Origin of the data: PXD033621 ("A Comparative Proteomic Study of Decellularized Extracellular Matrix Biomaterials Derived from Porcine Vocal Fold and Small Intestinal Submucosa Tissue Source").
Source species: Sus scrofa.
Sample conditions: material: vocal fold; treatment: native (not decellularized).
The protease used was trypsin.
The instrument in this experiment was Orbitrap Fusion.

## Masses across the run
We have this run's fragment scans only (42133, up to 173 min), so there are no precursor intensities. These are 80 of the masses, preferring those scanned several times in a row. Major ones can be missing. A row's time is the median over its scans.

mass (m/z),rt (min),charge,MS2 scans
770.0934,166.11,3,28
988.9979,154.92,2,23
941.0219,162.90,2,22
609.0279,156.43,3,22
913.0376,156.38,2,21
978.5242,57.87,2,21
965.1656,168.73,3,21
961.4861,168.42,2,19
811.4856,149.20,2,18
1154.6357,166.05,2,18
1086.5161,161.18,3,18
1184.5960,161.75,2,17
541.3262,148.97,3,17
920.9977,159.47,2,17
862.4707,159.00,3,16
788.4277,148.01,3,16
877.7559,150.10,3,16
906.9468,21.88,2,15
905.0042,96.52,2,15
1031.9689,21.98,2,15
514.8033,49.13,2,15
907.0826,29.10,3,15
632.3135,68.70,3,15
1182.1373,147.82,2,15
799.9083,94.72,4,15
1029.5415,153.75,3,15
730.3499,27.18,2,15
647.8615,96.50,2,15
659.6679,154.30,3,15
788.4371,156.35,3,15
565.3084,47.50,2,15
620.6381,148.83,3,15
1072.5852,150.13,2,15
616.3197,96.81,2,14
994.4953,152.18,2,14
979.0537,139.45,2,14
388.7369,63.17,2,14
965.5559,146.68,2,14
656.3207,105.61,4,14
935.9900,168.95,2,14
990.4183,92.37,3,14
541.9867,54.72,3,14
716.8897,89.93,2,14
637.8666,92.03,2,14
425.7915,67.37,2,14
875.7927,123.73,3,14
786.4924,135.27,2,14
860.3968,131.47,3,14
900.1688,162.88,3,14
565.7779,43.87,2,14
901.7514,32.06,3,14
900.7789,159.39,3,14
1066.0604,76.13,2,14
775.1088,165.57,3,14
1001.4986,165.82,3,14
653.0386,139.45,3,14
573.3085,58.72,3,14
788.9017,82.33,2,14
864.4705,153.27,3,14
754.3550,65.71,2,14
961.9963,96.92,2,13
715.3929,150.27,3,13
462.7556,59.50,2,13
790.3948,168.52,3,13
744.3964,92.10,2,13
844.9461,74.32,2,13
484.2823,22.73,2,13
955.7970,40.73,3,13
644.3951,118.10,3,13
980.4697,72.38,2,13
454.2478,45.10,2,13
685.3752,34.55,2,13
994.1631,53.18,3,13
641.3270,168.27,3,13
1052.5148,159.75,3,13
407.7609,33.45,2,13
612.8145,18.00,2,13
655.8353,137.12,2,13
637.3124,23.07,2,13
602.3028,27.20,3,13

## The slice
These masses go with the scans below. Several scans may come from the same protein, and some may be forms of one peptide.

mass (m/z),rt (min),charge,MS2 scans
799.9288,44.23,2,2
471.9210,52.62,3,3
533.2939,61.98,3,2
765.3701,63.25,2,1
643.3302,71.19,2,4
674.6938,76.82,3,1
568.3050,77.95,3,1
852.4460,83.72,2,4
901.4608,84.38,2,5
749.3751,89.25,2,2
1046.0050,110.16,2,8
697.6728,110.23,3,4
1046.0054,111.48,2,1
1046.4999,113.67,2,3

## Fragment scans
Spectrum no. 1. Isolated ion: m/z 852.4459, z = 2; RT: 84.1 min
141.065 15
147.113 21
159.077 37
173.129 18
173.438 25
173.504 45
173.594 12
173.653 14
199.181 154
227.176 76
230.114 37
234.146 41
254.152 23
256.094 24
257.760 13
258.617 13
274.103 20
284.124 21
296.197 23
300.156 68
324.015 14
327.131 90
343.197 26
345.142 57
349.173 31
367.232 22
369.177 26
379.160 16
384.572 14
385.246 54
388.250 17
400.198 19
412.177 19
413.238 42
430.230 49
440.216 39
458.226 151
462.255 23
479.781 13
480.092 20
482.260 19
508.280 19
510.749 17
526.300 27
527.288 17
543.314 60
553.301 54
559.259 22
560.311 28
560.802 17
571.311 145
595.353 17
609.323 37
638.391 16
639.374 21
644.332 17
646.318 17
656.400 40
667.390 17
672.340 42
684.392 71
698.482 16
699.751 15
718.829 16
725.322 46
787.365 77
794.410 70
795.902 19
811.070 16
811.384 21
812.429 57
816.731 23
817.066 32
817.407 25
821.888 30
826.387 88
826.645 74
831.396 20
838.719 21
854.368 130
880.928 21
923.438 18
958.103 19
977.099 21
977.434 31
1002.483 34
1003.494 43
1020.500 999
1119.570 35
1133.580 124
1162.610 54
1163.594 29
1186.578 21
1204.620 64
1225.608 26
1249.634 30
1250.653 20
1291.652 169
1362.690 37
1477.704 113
Fragment annotation: internal AS-H2O at 141.065, y1 at 147.113, internal AS at 159.077, a2 at 199.181, b2 at 227.176, internal ASA at 230.114, y2 at 234.146, internal N[Deamidated]AS-H2O at 256.094, internal N[Deamidated]AS at 274.103, internal PEG at 284.124, internal LN[Deamidated]A at 300.156, internal ASAI at 343.197, internal N[Deamidated]ASA at 345.142, y3 at 349.173, a4 at 385.246, b4 at 413.238, y4 at 462.255, b5-H2O at 482.260, y9^2 at 510.749, a6 at 543.314, b6-H2O at 553.301, b6 at 571.311, y5 at 609.323, a7 at 656.400, b7 at 684.392, y7 at 794.410, y15^2 at 795.902, y8 at 923.438, y9-H2O at 1002.483, y9 at 1020.500, y10 at 1133.580, y11 at 1204.620, b12-NH3 at 1225.608, y12 at 1291.652, y13 at 1362.690, y14 at 1477.704
ID: ILN[Deamidated]ASAIPEGQFIDSK, secure
Protein: Myosin-13 (MYH13, A0A8D1LN01)

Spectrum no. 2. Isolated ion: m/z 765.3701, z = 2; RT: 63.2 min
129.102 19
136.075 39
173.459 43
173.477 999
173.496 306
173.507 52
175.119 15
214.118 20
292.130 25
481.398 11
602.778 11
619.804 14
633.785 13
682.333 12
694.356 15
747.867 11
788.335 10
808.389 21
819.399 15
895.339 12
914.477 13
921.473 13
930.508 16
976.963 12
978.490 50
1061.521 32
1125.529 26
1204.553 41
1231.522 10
Fragment annotation: y1-H2O at 129.102, Y immonium at 136.075, b3 at 292.130, y7 at 808.389, y8 at 921.473, y9 at 978.490, y10 at 1125.529
ID: AGYLM[Oxidation]GLNSAEM[Oxidation]LK, probable
Protein: Myosin-13 (MYH13, A0A8D1LN01)

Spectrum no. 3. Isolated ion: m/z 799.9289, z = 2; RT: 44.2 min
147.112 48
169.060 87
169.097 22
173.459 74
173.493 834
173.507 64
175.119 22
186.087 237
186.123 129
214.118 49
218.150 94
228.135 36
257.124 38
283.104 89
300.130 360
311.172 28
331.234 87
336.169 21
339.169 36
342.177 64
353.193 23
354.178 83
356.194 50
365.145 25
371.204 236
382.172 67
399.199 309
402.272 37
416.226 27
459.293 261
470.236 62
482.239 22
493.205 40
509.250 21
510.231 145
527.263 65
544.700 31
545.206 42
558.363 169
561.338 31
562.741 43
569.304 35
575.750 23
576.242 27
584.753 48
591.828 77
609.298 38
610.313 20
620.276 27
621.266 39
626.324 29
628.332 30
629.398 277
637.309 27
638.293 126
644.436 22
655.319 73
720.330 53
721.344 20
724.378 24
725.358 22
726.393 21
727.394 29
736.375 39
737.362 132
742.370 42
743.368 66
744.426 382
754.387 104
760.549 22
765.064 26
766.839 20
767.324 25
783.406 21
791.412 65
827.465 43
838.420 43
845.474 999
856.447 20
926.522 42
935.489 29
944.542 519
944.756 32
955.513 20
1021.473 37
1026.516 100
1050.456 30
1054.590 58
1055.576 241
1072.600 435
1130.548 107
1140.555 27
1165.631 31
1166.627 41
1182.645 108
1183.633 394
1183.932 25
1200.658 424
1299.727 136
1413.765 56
Fragment annotation: y1 at 147.112, b2-NH3 at 169.060, b2 at 186.087, internal NV-CO at 186.123, internal NV at 214.118, y2 at 218.150, internal VQ at 228.135, internal QQ at 257.124, b3-NH3 at 283.104, b3 at 300.130, y3 at 331.234, internal QNV at 342.177, internal VQQ at 356.194, a4 at 371.204, b4-NH3 at 382.172, b4 at 399.199, y4 at 402.272, y5 at 459.293, internal QNVQ at 470.236, b5-H2O at 509.250, b5-NH3 at 510.231, b5 at 527.263, y6 at 558.363, y12-H2O^2 at 591.828, y7 at 629.398, b6-H2O at 637.309, b6-NH3 at 638.293, b6 at 655.319, a7 at 726.393, y8-NH3 at 727.394, b7-H2O at 736.375, b7-NH3 at 737.362, y8 at 744.426, b7 at 754.387, p-NH3^2 at 791.412, y9-H2O at 827.465, y9 at 845.474, y10 at 944.542, y11-H2O at 1054.590, y11-NH3 at 1055.576, y11 at 1072.600, b11 at 1140.555, y12-H2O at 1182.645, y12-NH3 at 1183.633, y12 at 1200.658, y13 at 1299.727, y14 at 1413.765
ID: GQNVQQVTN[Deamidated]AVGALAK, secure
Protein: Myosin-13 (MYH13, A0A8D1LN01)

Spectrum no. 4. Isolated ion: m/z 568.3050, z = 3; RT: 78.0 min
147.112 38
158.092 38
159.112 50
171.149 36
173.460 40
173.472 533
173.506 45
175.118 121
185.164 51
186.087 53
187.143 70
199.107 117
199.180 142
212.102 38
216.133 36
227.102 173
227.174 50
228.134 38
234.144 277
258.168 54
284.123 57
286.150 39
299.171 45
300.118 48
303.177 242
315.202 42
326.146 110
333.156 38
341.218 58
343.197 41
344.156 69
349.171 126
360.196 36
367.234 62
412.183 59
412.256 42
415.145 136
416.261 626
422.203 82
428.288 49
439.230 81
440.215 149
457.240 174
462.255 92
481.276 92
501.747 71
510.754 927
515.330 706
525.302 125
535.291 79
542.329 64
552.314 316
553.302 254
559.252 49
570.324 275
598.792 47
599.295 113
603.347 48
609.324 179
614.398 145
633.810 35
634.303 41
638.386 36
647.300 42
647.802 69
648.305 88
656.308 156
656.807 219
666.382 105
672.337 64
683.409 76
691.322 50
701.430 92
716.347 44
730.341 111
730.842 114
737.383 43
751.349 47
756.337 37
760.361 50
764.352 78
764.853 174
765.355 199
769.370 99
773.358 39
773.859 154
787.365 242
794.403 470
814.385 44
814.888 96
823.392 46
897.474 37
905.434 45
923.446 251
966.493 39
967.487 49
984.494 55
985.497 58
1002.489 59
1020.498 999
Relative to scan 1, the neutral mass is about 0.98 Da lighter. The peaks in common include scan 1's y2, y3, y4, y5, y7, y8, y9 and y9^2. Shifted by that mass: scan 1's b4 to 412.256, b6 to 570.324, b7 to 683.409.
Fragment annotation: y1 at 147.112, a2 at 199.180, y2-H2O at 216.133, b2 at 227.174, y2 at 234.144, internal PEG at 284.123, internal LNA at 299.171, internal GQF at 333.156, b3 at 341.218, internal ASAI at 343.197, internal NASA at 344.156, y3 at 349.171, internal PEGQ at 412.183, b4 at 412.256, y4 at 462.255, b5-H2O at 481.276, y9-H2O^2 at 501.747, y9^2 at 510.754, a6 at 542.329, b6-H2O at 552.314, b6-NH3 at 553.302, internal PEGQF at 559.252, b6 at 570.324, y5 at 609.324, b7-NH3 at 666.382, internal PEGQFI at 672.337, b7 at 683.409, y6 at 737.383, y7 at 794.403, y8-H2O at 905.434, y8 at 923.446, y9-H2O at 1002.489, y9 at 1020.498
ID: ILNASAIPEGQFIDSK, secure
Protein: Myosin-13 (MYH13, A0A8D1LN01)

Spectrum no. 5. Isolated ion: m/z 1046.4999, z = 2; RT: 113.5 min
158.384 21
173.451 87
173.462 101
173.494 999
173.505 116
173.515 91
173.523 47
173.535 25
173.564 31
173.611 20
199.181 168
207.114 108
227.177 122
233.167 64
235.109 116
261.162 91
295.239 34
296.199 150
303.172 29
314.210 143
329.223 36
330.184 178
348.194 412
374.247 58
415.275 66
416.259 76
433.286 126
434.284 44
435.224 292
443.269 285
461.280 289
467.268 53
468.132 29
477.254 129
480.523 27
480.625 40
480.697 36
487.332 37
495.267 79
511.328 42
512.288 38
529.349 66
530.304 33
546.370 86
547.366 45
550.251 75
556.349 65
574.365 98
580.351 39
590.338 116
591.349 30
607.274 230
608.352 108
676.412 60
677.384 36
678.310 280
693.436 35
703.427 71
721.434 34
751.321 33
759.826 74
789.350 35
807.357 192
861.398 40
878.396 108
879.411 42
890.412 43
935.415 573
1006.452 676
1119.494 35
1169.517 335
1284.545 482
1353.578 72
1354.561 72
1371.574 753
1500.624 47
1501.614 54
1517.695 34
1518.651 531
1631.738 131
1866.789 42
Fragment annotation: a2 at 199.181, internal SF-CO at 207.114, b2 at 227.177, internal FL-CO at 233.167, internal SF at 235.109, internal FL at 261.162, b3-H2O at 296.199, b3 at 314.210, y4-H2O at 330.184, y4 at 348.194, a4 at 433.286, y5 at 435.224, b4-H2O at 443.269, b4 at 461.280, internal SFLF at 495.267, a5 at 546.370, y6 at 550.251, b5-H2O at 556.349, b5 at 574.365, y7 at 607.274, y8 at 678.310, a6 at 693.436, b6-H2O at 703.427, b6 at 721.434, y16-NH3^2 at 751.321, y16^2 at 759.826, y9-H2O at 789.350, y9 at 807.357, y10 at 878.396, y11 at 935.415, y12 at 1006.452, y13 at 1169.517, y14 at 1284.545, y15-H2O at 1353.578, y15-NH3 at 1354.561, y15 at 1371.574, y16-H2O at 1500.624, y16-NH3 at 1501.614, y16 at 1518.651, y17 at 1631.738
ID: LLSFLFSN[Deamidated]YAGAEAGDSGGSK, secure
Protein: Myosin-13 (MYH13, A0A8D1LN01)

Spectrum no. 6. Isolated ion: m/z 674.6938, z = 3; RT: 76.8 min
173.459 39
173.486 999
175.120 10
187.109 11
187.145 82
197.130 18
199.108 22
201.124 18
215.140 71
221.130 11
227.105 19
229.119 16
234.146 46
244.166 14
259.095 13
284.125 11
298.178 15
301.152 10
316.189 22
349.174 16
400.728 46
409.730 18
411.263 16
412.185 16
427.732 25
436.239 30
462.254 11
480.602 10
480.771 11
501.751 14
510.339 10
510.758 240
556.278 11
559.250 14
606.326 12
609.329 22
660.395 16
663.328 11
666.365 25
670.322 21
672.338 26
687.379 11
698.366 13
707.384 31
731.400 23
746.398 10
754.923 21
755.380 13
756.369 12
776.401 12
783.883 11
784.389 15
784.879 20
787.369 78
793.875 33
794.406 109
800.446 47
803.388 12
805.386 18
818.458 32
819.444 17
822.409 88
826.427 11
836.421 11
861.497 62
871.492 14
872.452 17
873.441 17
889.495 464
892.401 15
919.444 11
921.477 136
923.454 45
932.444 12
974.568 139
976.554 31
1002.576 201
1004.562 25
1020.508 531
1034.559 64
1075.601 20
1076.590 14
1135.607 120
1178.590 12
Compared with scan 4, this peptide measures about 319.17 Da heavier. The peaks in common include that scan's y2, y3, y4, y5, y7, y8, y9 and y9^2. Moved by the same mass: that scan's b6 to 889.495 (b8 here), b7 to 1002.576 (b9 here).
Fragment annotation: internal PE-CO at 199.108, internal ID-CO at 201.124, internal PE at 227.105, internal ID at 229.119, y2 at 234.146, internal PEG at 284.125, y3 at 349.174, b7-H2O^2 at 400.728, b7^2 at 409.730, internal PEGQ at 412.185, y4 at 462.254, y9-H2O^2 at 501.751, y9^2 at 510.758, b11-NH3^2 at 606.326, y5 at 609.329, internal PEGQFI at 672.338, b13^2 at 707.384, y7-H2O at 776.401, y7 at 794.406, b7-H2O at 800.446, b7 at 818.458, a8 at 861.497, b8-H2O at 871.492, b8 at 889.495, y8 at 923.454, b9 at 1002.576, y9 at 1020.508
ID: YRILNASAIPEGQFIDSK, secure
Protein: Myosin-13 (MYH13, A0A8D1LN01)

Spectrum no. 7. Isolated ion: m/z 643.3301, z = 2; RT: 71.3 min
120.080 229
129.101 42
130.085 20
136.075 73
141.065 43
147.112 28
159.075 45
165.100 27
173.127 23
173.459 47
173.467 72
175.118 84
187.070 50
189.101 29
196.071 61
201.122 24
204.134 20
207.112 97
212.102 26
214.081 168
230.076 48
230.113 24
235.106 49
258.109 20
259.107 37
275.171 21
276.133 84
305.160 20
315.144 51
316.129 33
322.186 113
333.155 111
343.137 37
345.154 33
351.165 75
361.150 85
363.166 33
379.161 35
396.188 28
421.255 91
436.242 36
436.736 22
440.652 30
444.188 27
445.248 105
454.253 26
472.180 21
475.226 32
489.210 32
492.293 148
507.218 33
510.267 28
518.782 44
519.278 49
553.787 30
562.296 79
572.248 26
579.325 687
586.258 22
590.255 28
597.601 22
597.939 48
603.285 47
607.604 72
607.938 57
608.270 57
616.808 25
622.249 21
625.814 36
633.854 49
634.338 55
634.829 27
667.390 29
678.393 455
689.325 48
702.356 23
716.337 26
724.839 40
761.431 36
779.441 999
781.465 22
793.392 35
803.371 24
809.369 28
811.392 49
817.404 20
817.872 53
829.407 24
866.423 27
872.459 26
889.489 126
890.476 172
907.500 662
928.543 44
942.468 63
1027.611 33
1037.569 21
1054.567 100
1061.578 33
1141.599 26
Fragment annotation: F immonium at 120.080, internal SA-H2O at 141.065, internal SA at 159.075, internal TV-CO at 173.127, y1 at 175.118, internal TV at 201.122, internal SF-CO at 207.112, internal QT-H2O at 212.102, b3-H2O at 214.081, internal QT at 230.113, internal SF at 235.106, internal FQ at 276.133, y2-NH3 at 305.160, y2 at 322.186, internal SFQ-H2O at 345.154, a4 at 351.165, b4-H2O at 361.150, internal SFQ at 363.166, b4 at 379.161, y3 at 421.255, y8-H2O^2 at 445.248, y8^2 at 454.253, b5-H2O at 489.210, y4 at 492.293, b5 at 507.218, y9-H2O^2 at 518.782, y9-NH3^2 at 519.278, y5-NH3 at 562.296, y5 at 579.325, b6-H2O at 590.255, b6 at 608.270, y6 at 678.393, b7-H2O at 689.325, y7-H2O at 761.431, y7 at 779.441, y8-H2O at 889.489, y8-NH3 at 890.476, y8 at 907.500, y9 at 1054.567, y10 at 1141.599
ID: GSSFQTVSAVFR, secure
Protein: Myosin-13 (MYH13, A0A8D1LN01)

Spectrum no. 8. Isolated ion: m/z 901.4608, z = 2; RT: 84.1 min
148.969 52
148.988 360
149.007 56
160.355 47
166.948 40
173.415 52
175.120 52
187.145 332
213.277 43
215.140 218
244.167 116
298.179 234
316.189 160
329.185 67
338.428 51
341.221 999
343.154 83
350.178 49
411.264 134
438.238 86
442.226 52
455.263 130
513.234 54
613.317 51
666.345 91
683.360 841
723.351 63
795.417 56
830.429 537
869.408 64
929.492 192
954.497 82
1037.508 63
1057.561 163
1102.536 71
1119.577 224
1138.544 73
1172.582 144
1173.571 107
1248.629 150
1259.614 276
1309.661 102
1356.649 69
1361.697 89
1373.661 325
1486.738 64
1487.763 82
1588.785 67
Fragment annotation: a2 at 187.145, b2 at 215.140, y2 at 244.167, b3-H2O at 298.179, b3 at 316.189, internal TLN at 329.185, y3 at 341.221, b4-H2O at 411.264, y4-NH3 at 438.238, y4 at 455.263, b6-NH3 at 613.317, y6 at 683.360, y7 at 830.429, y8 at 929.492, b9-H2O at 954.497, y9 at 1057.561, b10-NH3 at 1102.536, b10 at 1119.577, y10 at 1172.582, y11 at 1259.614, y12-NH3 at 1356.649, y12 at 1373.661, y13 at 1486.738
ID: TLTLNSDQVFPMNPPK, secure
Protein: Myosin-13 (MYH13, A0A8D1LN01)

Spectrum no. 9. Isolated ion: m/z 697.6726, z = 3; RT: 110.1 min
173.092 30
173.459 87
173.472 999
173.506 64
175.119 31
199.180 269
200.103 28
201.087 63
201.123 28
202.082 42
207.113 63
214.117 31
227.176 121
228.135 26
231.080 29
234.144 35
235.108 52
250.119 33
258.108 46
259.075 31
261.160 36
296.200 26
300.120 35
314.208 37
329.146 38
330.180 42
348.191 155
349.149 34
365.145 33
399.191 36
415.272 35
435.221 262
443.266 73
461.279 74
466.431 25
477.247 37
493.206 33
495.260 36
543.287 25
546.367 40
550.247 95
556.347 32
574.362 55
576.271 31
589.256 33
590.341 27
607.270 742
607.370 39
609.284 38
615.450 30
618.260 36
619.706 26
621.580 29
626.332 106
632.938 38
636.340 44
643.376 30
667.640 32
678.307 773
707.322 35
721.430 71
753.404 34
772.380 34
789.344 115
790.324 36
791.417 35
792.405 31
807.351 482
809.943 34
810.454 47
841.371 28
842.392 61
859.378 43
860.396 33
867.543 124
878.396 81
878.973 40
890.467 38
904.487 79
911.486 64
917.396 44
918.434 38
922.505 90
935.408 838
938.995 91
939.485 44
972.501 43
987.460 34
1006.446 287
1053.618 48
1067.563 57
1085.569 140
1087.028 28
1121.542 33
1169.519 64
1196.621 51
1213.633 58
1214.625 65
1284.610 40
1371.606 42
Compared with scan 5, the neutral mass is about 0.99 Da lighter. Shared peaks include scan 5's y5, y6, y7, y8, y9, y11, y12 and y13.
Fragment annotation: internal AE-CO at 173.092, a2 at 199.180, internal AGA at 200.103, internal AE at 201.087, internal LS at 201.123, internal SN at 202.082, internal SF-CO at 207.113, b2 at 227.176, y2 at 234.144, internal SF at 235.108, internal GAE at 258.108, internal FL at 261.160, b3-H2O at 296.200, b3 at 314.208, internal AGAE at 329.146, y4-H2O at 330.180, y4 at 348.191, internal FSN at 349.149, internal SNY at 365.145, y5 at 435.221, b4-H2O at 443.266, b4 at 461.279, internal SFLF at 495.260, a5 at 546.367, y6 at 550.247, b5-H2O at 556.347, b5 at 574.362, y7-H2O at 589.256, y7 at 607.270, y8 at 678.307, b6 at 721.430, y9-H2O at 789.344, y9-NH3 at 790.324, y9 at 807.351, b8-H2O at 904.487, y11-H2O at 917.396, b8 at 922.505, y11 at 935.408, y12 at 1006.446, b9-H2O at 1067.563, b9 at 1085.569, y13 at 1169.519, b11 at 1213.633
ID: LLSFLFSNYAGAEAGDSGGSK, secure
Protein: Myosin-13 (MYH13, A0A8D1LN01)

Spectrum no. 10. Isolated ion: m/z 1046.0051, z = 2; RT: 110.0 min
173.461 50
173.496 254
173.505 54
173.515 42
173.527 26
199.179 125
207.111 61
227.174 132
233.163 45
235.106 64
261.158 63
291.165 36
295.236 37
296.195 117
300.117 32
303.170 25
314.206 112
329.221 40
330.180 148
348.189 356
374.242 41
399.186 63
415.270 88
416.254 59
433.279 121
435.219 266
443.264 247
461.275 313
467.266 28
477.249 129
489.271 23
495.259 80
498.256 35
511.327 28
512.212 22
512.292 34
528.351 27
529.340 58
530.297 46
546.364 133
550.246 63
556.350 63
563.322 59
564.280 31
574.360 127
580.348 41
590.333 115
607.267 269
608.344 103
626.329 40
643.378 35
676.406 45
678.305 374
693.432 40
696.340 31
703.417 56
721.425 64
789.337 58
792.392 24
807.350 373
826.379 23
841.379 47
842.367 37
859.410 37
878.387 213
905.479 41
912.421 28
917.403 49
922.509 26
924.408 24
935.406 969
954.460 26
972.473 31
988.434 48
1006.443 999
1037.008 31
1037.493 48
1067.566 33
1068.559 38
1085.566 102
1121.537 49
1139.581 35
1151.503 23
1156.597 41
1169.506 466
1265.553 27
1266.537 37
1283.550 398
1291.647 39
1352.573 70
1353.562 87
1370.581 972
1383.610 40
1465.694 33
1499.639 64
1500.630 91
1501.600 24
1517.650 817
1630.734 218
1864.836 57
Same neutral mass as scan 9, in a different charge state and at about the same time. The peaks in common include scan 9's y5, y6, y7, y8, y9, y11, y12 and y13.
Fragment annotation: a2 at 199.179, internal SF-CO at 207.111, b2 at 227.174, internal FL-CO at 233.163, internal SF at 235.106, internal FL at 261.158, y3 at 291.165, b3-H2O at 296.195, b3 at 314.206, y4-H2O at 330.180, y4 at 348.189, a4 at 433.279, y5 at 435.219, b4-H2O at 443.264, b4 at 461.275, internal SFLF at 495.259, internal FSNY at 512.212, a5 at 546.364, y6 at 550.246, b5-H2O at 556.350, b5 at 574.360, y7 at 607.267, y8 at 678.305, a6 at 693.432, b6-H2O at 703.417, b6 at 721.425, y9-H2O at 789.337, y9 at 807.350, y10 at 878.387, b8-NH3 at 905.479, y11-H2O at 917.403, b8 at 922.509, y19-NH3^2 at 924.408, y11 at 935.406, y12-H2O at 988.434, y12 at 1006.443, p-H2O^2 at 1037.008, p-NH3^2 at 1037.493, b9 at 1085.566, b10-NH3 at 1139.581, y13-H2O at 1151.503, b10 at 1156.597, y13 at 1169.506, y14 at 1283.550, y15-H2O at 1352.573, y15-NH3 at 1353.562, y15 at 1370.581, y16-H2O at 1499.639, y16-NH3 at 1500.630, y16 at 1517.650, y17 at 1630.734, y19 at 1864.836
ID: LLSFLFSNYAGAEAGDSGGSK, secure
Protein: Myosin-13 (MYH13, A0A8D1LN01)

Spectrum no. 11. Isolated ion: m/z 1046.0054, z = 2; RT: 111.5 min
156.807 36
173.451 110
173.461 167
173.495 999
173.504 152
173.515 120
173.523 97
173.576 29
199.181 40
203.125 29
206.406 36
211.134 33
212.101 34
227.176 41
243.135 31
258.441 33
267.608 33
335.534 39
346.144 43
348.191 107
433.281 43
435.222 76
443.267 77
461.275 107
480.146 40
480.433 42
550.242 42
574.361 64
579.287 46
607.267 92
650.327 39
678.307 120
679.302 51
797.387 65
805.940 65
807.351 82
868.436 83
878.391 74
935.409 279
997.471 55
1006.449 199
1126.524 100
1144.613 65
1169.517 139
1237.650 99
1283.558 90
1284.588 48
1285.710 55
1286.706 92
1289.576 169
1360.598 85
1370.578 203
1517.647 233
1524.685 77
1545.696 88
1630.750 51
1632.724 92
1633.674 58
The same neutral mass as scan 9, in a different charge state. Recurring here: scan 9's y5, y6, y7, y8, y9, y11, y12 and y13.
Fragment annotation: a2 at 199.181, b2 at 227.176, y4 at 348.191, a4 at 433.281, y5 at 435.222, b4-H2O at 443.267, b4 at 461.275, y6 at 550.242, b5 at 574.361, y7 at 607.267, y8 at 678.307, y9 at 807.351, y10 at 878.391, y11 at 935.409, y12 at 1006.449, y13 at 1169.517, y14 at 1283.558, y15 at 1370.578, y16 at 1517.647, y17 at 1630.750
ID: LLSFLFSNYAGAEAGDSGGSK, secure
Protein: Myosin-13 (MYH13, A0A8D1LN01)

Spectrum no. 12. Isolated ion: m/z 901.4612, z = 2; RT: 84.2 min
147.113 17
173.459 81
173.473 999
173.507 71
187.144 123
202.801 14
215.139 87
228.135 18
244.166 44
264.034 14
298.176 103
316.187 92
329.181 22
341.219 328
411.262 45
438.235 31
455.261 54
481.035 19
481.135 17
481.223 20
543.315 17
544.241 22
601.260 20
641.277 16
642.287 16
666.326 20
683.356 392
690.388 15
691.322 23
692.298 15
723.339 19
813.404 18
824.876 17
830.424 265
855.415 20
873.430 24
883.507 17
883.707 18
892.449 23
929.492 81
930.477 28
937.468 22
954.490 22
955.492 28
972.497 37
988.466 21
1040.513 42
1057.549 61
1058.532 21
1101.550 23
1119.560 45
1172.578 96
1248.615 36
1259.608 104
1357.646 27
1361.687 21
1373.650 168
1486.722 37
The same precursor as scan 8 and at about the same time. Recurring here: scan 8's y4, y6, y7, y8, y9, y10, y11 and y12.
Fragment annotation: y1 at 147.113, a2 at 187.144, b2 at 215.139, internal LN at 228.135, y2 at 244.166, b3-H2O at 298.176, b3 at 316.187, internal TLN at 329.181, y3 at 341.219, b4-H2O at 411.262, y4-NH3 at 438.235, y4 at 455.261, b5 at 543.315, y6-NH3 at 666.326, y6 at 683.356, y7-NH3 at 813.404, y7 at 830.424, b8-H2O at 855.415, b8 at 873.430, p-H2O^2 at 892.449, y8 at 929.492, b9-H2O at 954.490, b9 at 972.497, y9 at 1057.549, b10-H2O at 1101.550, b10 at 1119.560, y10 at 1172.578, y11 at 1259.608, y12 at 1373.650
ID: TLTLNSDQVFPMNPPK, secure
Protein: Myosin-13 (MYH13, A0A8D1LN01)

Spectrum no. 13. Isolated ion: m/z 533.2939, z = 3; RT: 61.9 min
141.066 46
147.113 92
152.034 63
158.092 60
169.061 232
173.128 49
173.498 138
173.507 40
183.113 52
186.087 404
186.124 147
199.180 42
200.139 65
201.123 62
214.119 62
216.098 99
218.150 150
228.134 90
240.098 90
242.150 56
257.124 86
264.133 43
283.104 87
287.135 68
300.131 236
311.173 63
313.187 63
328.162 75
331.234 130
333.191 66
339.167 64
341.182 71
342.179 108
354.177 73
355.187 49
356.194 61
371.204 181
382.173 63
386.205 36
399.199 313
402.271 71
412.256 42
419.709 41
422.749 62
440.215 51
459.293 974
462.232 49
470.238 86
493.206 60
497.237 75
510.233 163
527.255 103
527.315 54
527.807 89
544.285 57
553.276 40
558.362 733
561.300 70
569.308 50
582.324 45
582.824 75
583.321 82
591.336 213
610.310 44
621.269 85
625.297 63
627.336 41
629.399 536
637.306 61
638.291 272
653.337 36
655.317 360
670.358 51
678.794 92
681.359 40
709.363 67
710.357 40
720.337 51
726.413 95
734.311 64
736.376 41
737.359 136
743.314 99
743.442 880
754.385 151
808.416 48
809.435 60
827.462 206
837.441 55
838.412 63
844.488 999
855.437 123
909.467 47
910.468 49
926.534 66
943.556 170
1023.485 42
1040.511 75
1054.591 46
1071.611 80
Relative to scan 3, this peptide measures about 0.98 Da lighter. Recurring here: that scan's b7, y1, y2, y3, y4, y5, y6 and y7. Shifted by that mass: scan 3's y8 to 743.442, y9 to 844.488, y10 to 943.556, y11 to 1071.611.
Fragment annotation: y1 at 147.113, a2 at 158.092, b2-NH3 at 169.061, b2 at 186.087, internal NV-CO at 186.124, y2-H2O at 200.139, y2-NH3 at 201.123, internal NV at 214.119, internal TN at 216.098, y2 at 218.150, internal VQ at 228.134, internal GAL at 242.150, internal QQ at 257.124, b3-NH3 at 283.104, internal TNA at 287.135, b3 at 300.131, internal GALA at 313.187, y3 at 331.234, internal QNV at 342.179, internal VQQ at 356.194, a4 at 371.204, b4-NH3 at 382.173, internal VTNA at 386.205, b4 at 399.199, y4 at 402.271, y9^2 at 422.749, y5 at 459.293, internal QNVQ at 470.238, b5-NH3 at 510.233, b5 at 527.255, y6 at 558.362, y12-H2O^2 at 591.336, y7 at 629.399, b6-H2O at 637.306, b6-NH3 at 638.291, b6 at 655.317, y8-NH3 at 726.413, b7-H2O at 736.376, b7-NH3 at 737.359, y8 at 743.442, b7 at 754.385, y9-NH3 at 827.462, b8-NH3 at 838.412, y9 at 844.488, b8 at 855.437, y10-NH3 at 926.534, y10 at 943.556, b10-NH3 at 1023.485, b10 at 1040.511, y11-NH3 at 1054.591, y11 at 1071.611
ID: GQNVQQVTNAVGALAK, secure
Protein: Myosin-13 (MYH13, A0A8D1LN01)

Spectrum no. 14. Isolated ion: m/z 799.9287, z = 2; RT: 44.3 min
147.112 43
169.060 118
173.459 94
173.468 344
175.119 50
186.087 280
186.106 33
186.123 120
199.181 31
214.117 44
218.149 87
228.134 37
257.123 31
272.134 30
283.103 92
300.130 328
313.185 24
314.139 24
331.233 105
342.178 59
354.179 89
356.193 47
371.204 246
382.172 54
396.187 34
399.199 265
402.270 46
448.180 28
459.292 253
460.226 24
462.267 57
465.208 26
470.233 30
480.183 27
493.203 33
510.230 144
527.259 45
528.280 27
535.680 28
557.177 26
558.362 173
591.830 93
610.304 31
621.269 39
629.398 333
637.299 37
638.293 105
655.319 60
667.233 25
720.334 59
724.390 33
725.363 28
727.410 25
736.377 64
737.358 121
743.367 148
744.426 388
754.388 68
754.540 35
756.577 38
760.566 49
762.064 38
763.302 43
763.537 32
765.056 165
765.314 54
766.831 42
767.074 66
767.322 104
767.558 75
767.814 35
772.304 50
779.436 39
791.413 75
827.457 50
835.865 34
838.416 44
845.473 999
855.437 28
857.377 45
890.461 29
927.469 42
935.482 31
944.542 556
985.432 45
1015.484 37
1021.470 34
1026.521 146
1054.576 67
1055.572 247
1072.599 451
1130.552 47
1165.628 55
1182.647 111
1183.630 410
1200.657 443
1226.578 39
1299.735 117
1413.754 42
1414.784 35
Same precursor as scan 3 and at about the same time. The peaks in common include that scan's y7, y8, y9, y10, y11, y12, y13 and y14.
Fragment annotation: y1 at 147.112, b2-NH3 at 169.060, b2 at 186.087, internal NV-CO at 186.123, internal NV at 214.117, y2 at 218.149, internal VQ at 228.134, internal QQ at 257.123, a3 at 272.134, b3-NH3 at 283.103, b3 at 300.130, internal GALA at 313.185, y3 at 331.233, internal QNV at 342.178, internal VQQ at 356.193, a4 at 371.204, b4-NH3 at 382.172, b4 at 399.199, y4 at 402.270, y5 at 459.292, internal QNVQ at 470.233, b5-NH3 at 510.230, b5 at 527.259, y6 at 558.362, y12-H2O^2 at 591.830, y7 at 629.398, b6-H2O at 637.299, b6-NH3 at 638.293, b6 at 655.319, b7-H2O at 736.377, b7-NH3 at 737.358, y8 at 744.426, b7 at 754.388, p-NH3^2 at 791.413, y9-H2O at 827.457, b8-NH3 at 838.416, y9 at 845.473, b8 at 855.437, y10 at 944.542, y11-H2O at 1054.576, y11-NH3 at 1055.572, y11 at 1072.599, y12-H2O at 1182.647, y12-NH3 at 1183.630, y12 at 1200.657, y13 at 1299.735, y14 at 1413.754
ID: GQNVQQVTN[Deamidated]AVGALAK, secure
Protein: Myosin-13 (MYH13, A0A8D1LN01)

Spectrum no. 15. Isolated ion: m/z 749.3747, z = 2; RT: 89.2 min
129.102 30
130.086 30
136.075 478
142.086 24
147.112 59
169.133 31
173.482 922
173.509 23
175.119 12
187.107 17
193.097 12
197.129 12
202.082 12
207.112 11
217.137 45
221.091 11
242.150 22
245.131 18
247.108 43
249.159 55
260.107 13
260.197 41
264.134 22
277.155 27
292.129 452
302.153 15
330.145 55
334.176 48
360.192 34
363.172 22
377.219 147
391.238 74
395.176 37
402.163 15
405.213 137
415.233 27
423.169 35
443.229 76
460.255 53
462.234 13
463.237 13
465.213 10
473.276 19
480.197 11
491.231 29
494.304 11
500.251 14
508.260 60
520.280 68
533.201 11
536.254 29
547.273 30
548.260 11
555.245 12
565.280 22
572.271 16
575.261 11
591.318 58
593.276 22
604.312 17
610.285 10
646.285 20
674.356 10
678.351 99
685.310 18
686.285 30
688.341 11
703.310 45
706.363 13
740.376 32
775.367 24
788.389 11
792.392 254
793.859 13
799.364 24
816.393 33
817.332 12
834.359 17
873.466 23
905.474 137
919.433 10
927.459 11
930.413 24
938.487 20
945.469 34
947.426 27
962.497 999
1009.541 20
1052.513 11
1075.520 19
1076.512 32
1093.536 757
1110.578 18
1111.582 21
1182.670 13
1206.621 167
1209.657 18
Fragment annotation: y1-H2O at 129.102, y1-NH3 at 130.086, Y immonium at 136.075, y1 at 147.112, internal GY-CO at 193.097, internal NS at 202.082, internal LM-CO at 217.137, internal GY at 221.091, internal LM at 245.131, internal YL-CO at 249.159, y2 at 260.197, a3 at 264.134, internal YL at 277.155, b3 at 292.129, internal LMG at 302.153, internal GYL at 334.176, a4 at 377.219, y3 at 391.238, internal NSAE at 402.163, b4 at 405.213, a5 at 508.260, y4 at 520.280, b5 at 536.254, y10^2 at 547.273, a6 at 565.280, b6-H2O at 575.261, y5 at 591.318, b6 at 593.276, y6 at 678.351, b7 at 706.363, p-H2O^2 at 740.376, y7-NH3 at 775.367, y7 at 792.392, y8 at 905.474, y9-NH3 at 945.469, y9 at 962.497, y10-H2O at 1075.520, y10-NH3 at 1076.512, y10 at 1093.536, y11 at 1206.621
ID: AGYLMGLNSAEMLK, secure
Protein: Myosin-13 (MYH13, A0A8D1LN01)

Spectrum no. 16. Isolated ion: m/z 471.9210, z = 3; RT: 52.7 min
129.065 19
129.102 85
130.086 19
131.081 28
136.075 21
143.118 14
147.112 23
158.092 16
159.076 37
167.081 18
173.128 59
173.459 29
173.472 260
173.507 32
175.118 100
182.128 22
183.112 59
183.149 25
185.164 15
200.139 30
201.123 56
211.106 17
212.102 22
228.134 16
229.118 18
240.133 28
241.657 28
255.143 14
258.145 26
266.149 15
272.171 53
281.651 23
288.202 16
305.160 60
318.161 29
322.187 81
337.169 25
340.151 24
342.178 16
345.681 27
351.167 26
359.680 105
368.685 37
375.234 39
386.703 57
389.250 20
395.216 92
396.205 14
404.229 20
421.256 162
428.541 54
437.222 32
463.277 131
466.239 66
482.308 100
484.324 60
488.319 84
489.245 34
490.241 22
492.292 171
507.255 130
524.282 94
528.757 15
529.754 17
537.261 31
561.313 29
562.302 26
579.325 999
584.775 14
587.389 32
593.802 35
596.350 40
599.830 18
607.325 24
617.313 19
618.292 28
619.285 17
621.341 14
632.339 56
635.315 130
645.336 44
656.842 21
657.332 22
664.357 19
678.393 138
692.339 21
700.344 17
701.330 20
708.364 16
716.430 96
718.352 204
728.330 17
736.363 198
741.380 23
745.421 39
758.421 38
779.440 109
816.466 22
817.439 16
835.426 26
Relative to scan 7, the neutral mass is about 128.10 Da heavier. Shared peaks include that scan's y1, y2, y3, y4, y5, y6 and y7. Shifted by that mass: that scan's b4 to 507.255 (b5 here), b5 to 635.315 (b6 here), b6 to 736.363 (b7 here).
Fragment annotation: internal SA-CO at 131.081, y1-NH3 at 158.092, internal SA at 159.076, internal TV-CO at 173.128, y1 at 175.118, internal TV-H2O at 183.112, internal TV at 201.123, internal VSA-H2O at 240.133, b3-H2O at 255.143, internal VSA at 258.145, y5-NH3^2 at 281.651, y2-NH3 at 305.160, b6^2 at 318.161, y2 at 322.187, b4-H2O at 342.178, b7-H2O^2 at 359.680, b7^2 at 368.685, y3-NH3 at 404.229, y3 at 421.256, b5-H2O at 489.245, y4 at 492.292, b5 at 507.255, y5-H2O at 561.313, y5-NH3 at 562.302, y5 at 579.325, b6-NH3 at 618.292, b6 at 635.315, y6 at 678.393, a7 at 708.364, b7-H2O at 718.352, b7 at 736.363, y7 at 779.440, b8 at 835.426
ID: KGSSFQTVSAVFR, secure
Protein: Myosin-13 (MYH13, A0A8D1LN01)
Likely also present: KQEVFLANPIPR [z=3] - y2 at 272.171, y4 at 482.308, y5 at 596.350, b5 at 632.339, b6 at 745.421, b7 at 816.466

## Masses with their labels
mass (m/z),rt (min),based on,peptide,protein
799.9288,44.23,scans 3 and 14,GQNVQQVTN[Deamidated]AVGALAK,MYH13
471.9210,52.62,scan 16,KGSSFQTVSAVFR,MYH13
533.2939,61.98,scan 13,GQNVQQVTNAVGALAK,MYH13
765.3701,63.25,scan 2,AGYLM[Oxidation]GLNSAEM[Oxidation]LK,MYH13
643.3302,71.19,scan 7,GSSFQTVSAVFR,MYH13
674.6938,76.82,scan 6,YRILNASAIPEGQFIDSK,MYH13
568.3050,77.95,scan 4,ILNASAIPEGQFIDSK,MYH13
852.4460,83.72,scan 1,ILN[Deamidated]ASAIPEGQFIDSK,MYH13
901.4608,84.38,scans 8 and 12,TLTLNSDQVFPMNPPK,MYH13
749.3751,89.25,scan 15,AGYLMGLNSAEMLK,MYH13
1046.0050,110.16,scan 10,LLSFLFSNYAGAEAGDSGGSK,MYH13
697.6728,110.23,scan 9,LLSFLFSNYAGAEAGDSGGSK,MYH13
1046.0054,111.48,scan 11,LLSFLFSNYAGAEAGDSGGSK,MYH13
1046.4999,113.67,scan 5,LLSFLFSN[Deamidated]YAGAEAGDSGGSK,MYH13

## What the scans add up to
- Scans 1, 2, 3, 4, 5, 6, 7, 8, 9, 10, 11, 12, 13, 14, 15 and 16: 8 peptides of Myosin-13 (MYH13, A0A8D1LN01). These scans cover residues 69-84, 386-399, 416-431, 618-638, 644-656 and 726-743 of its 1938 residues.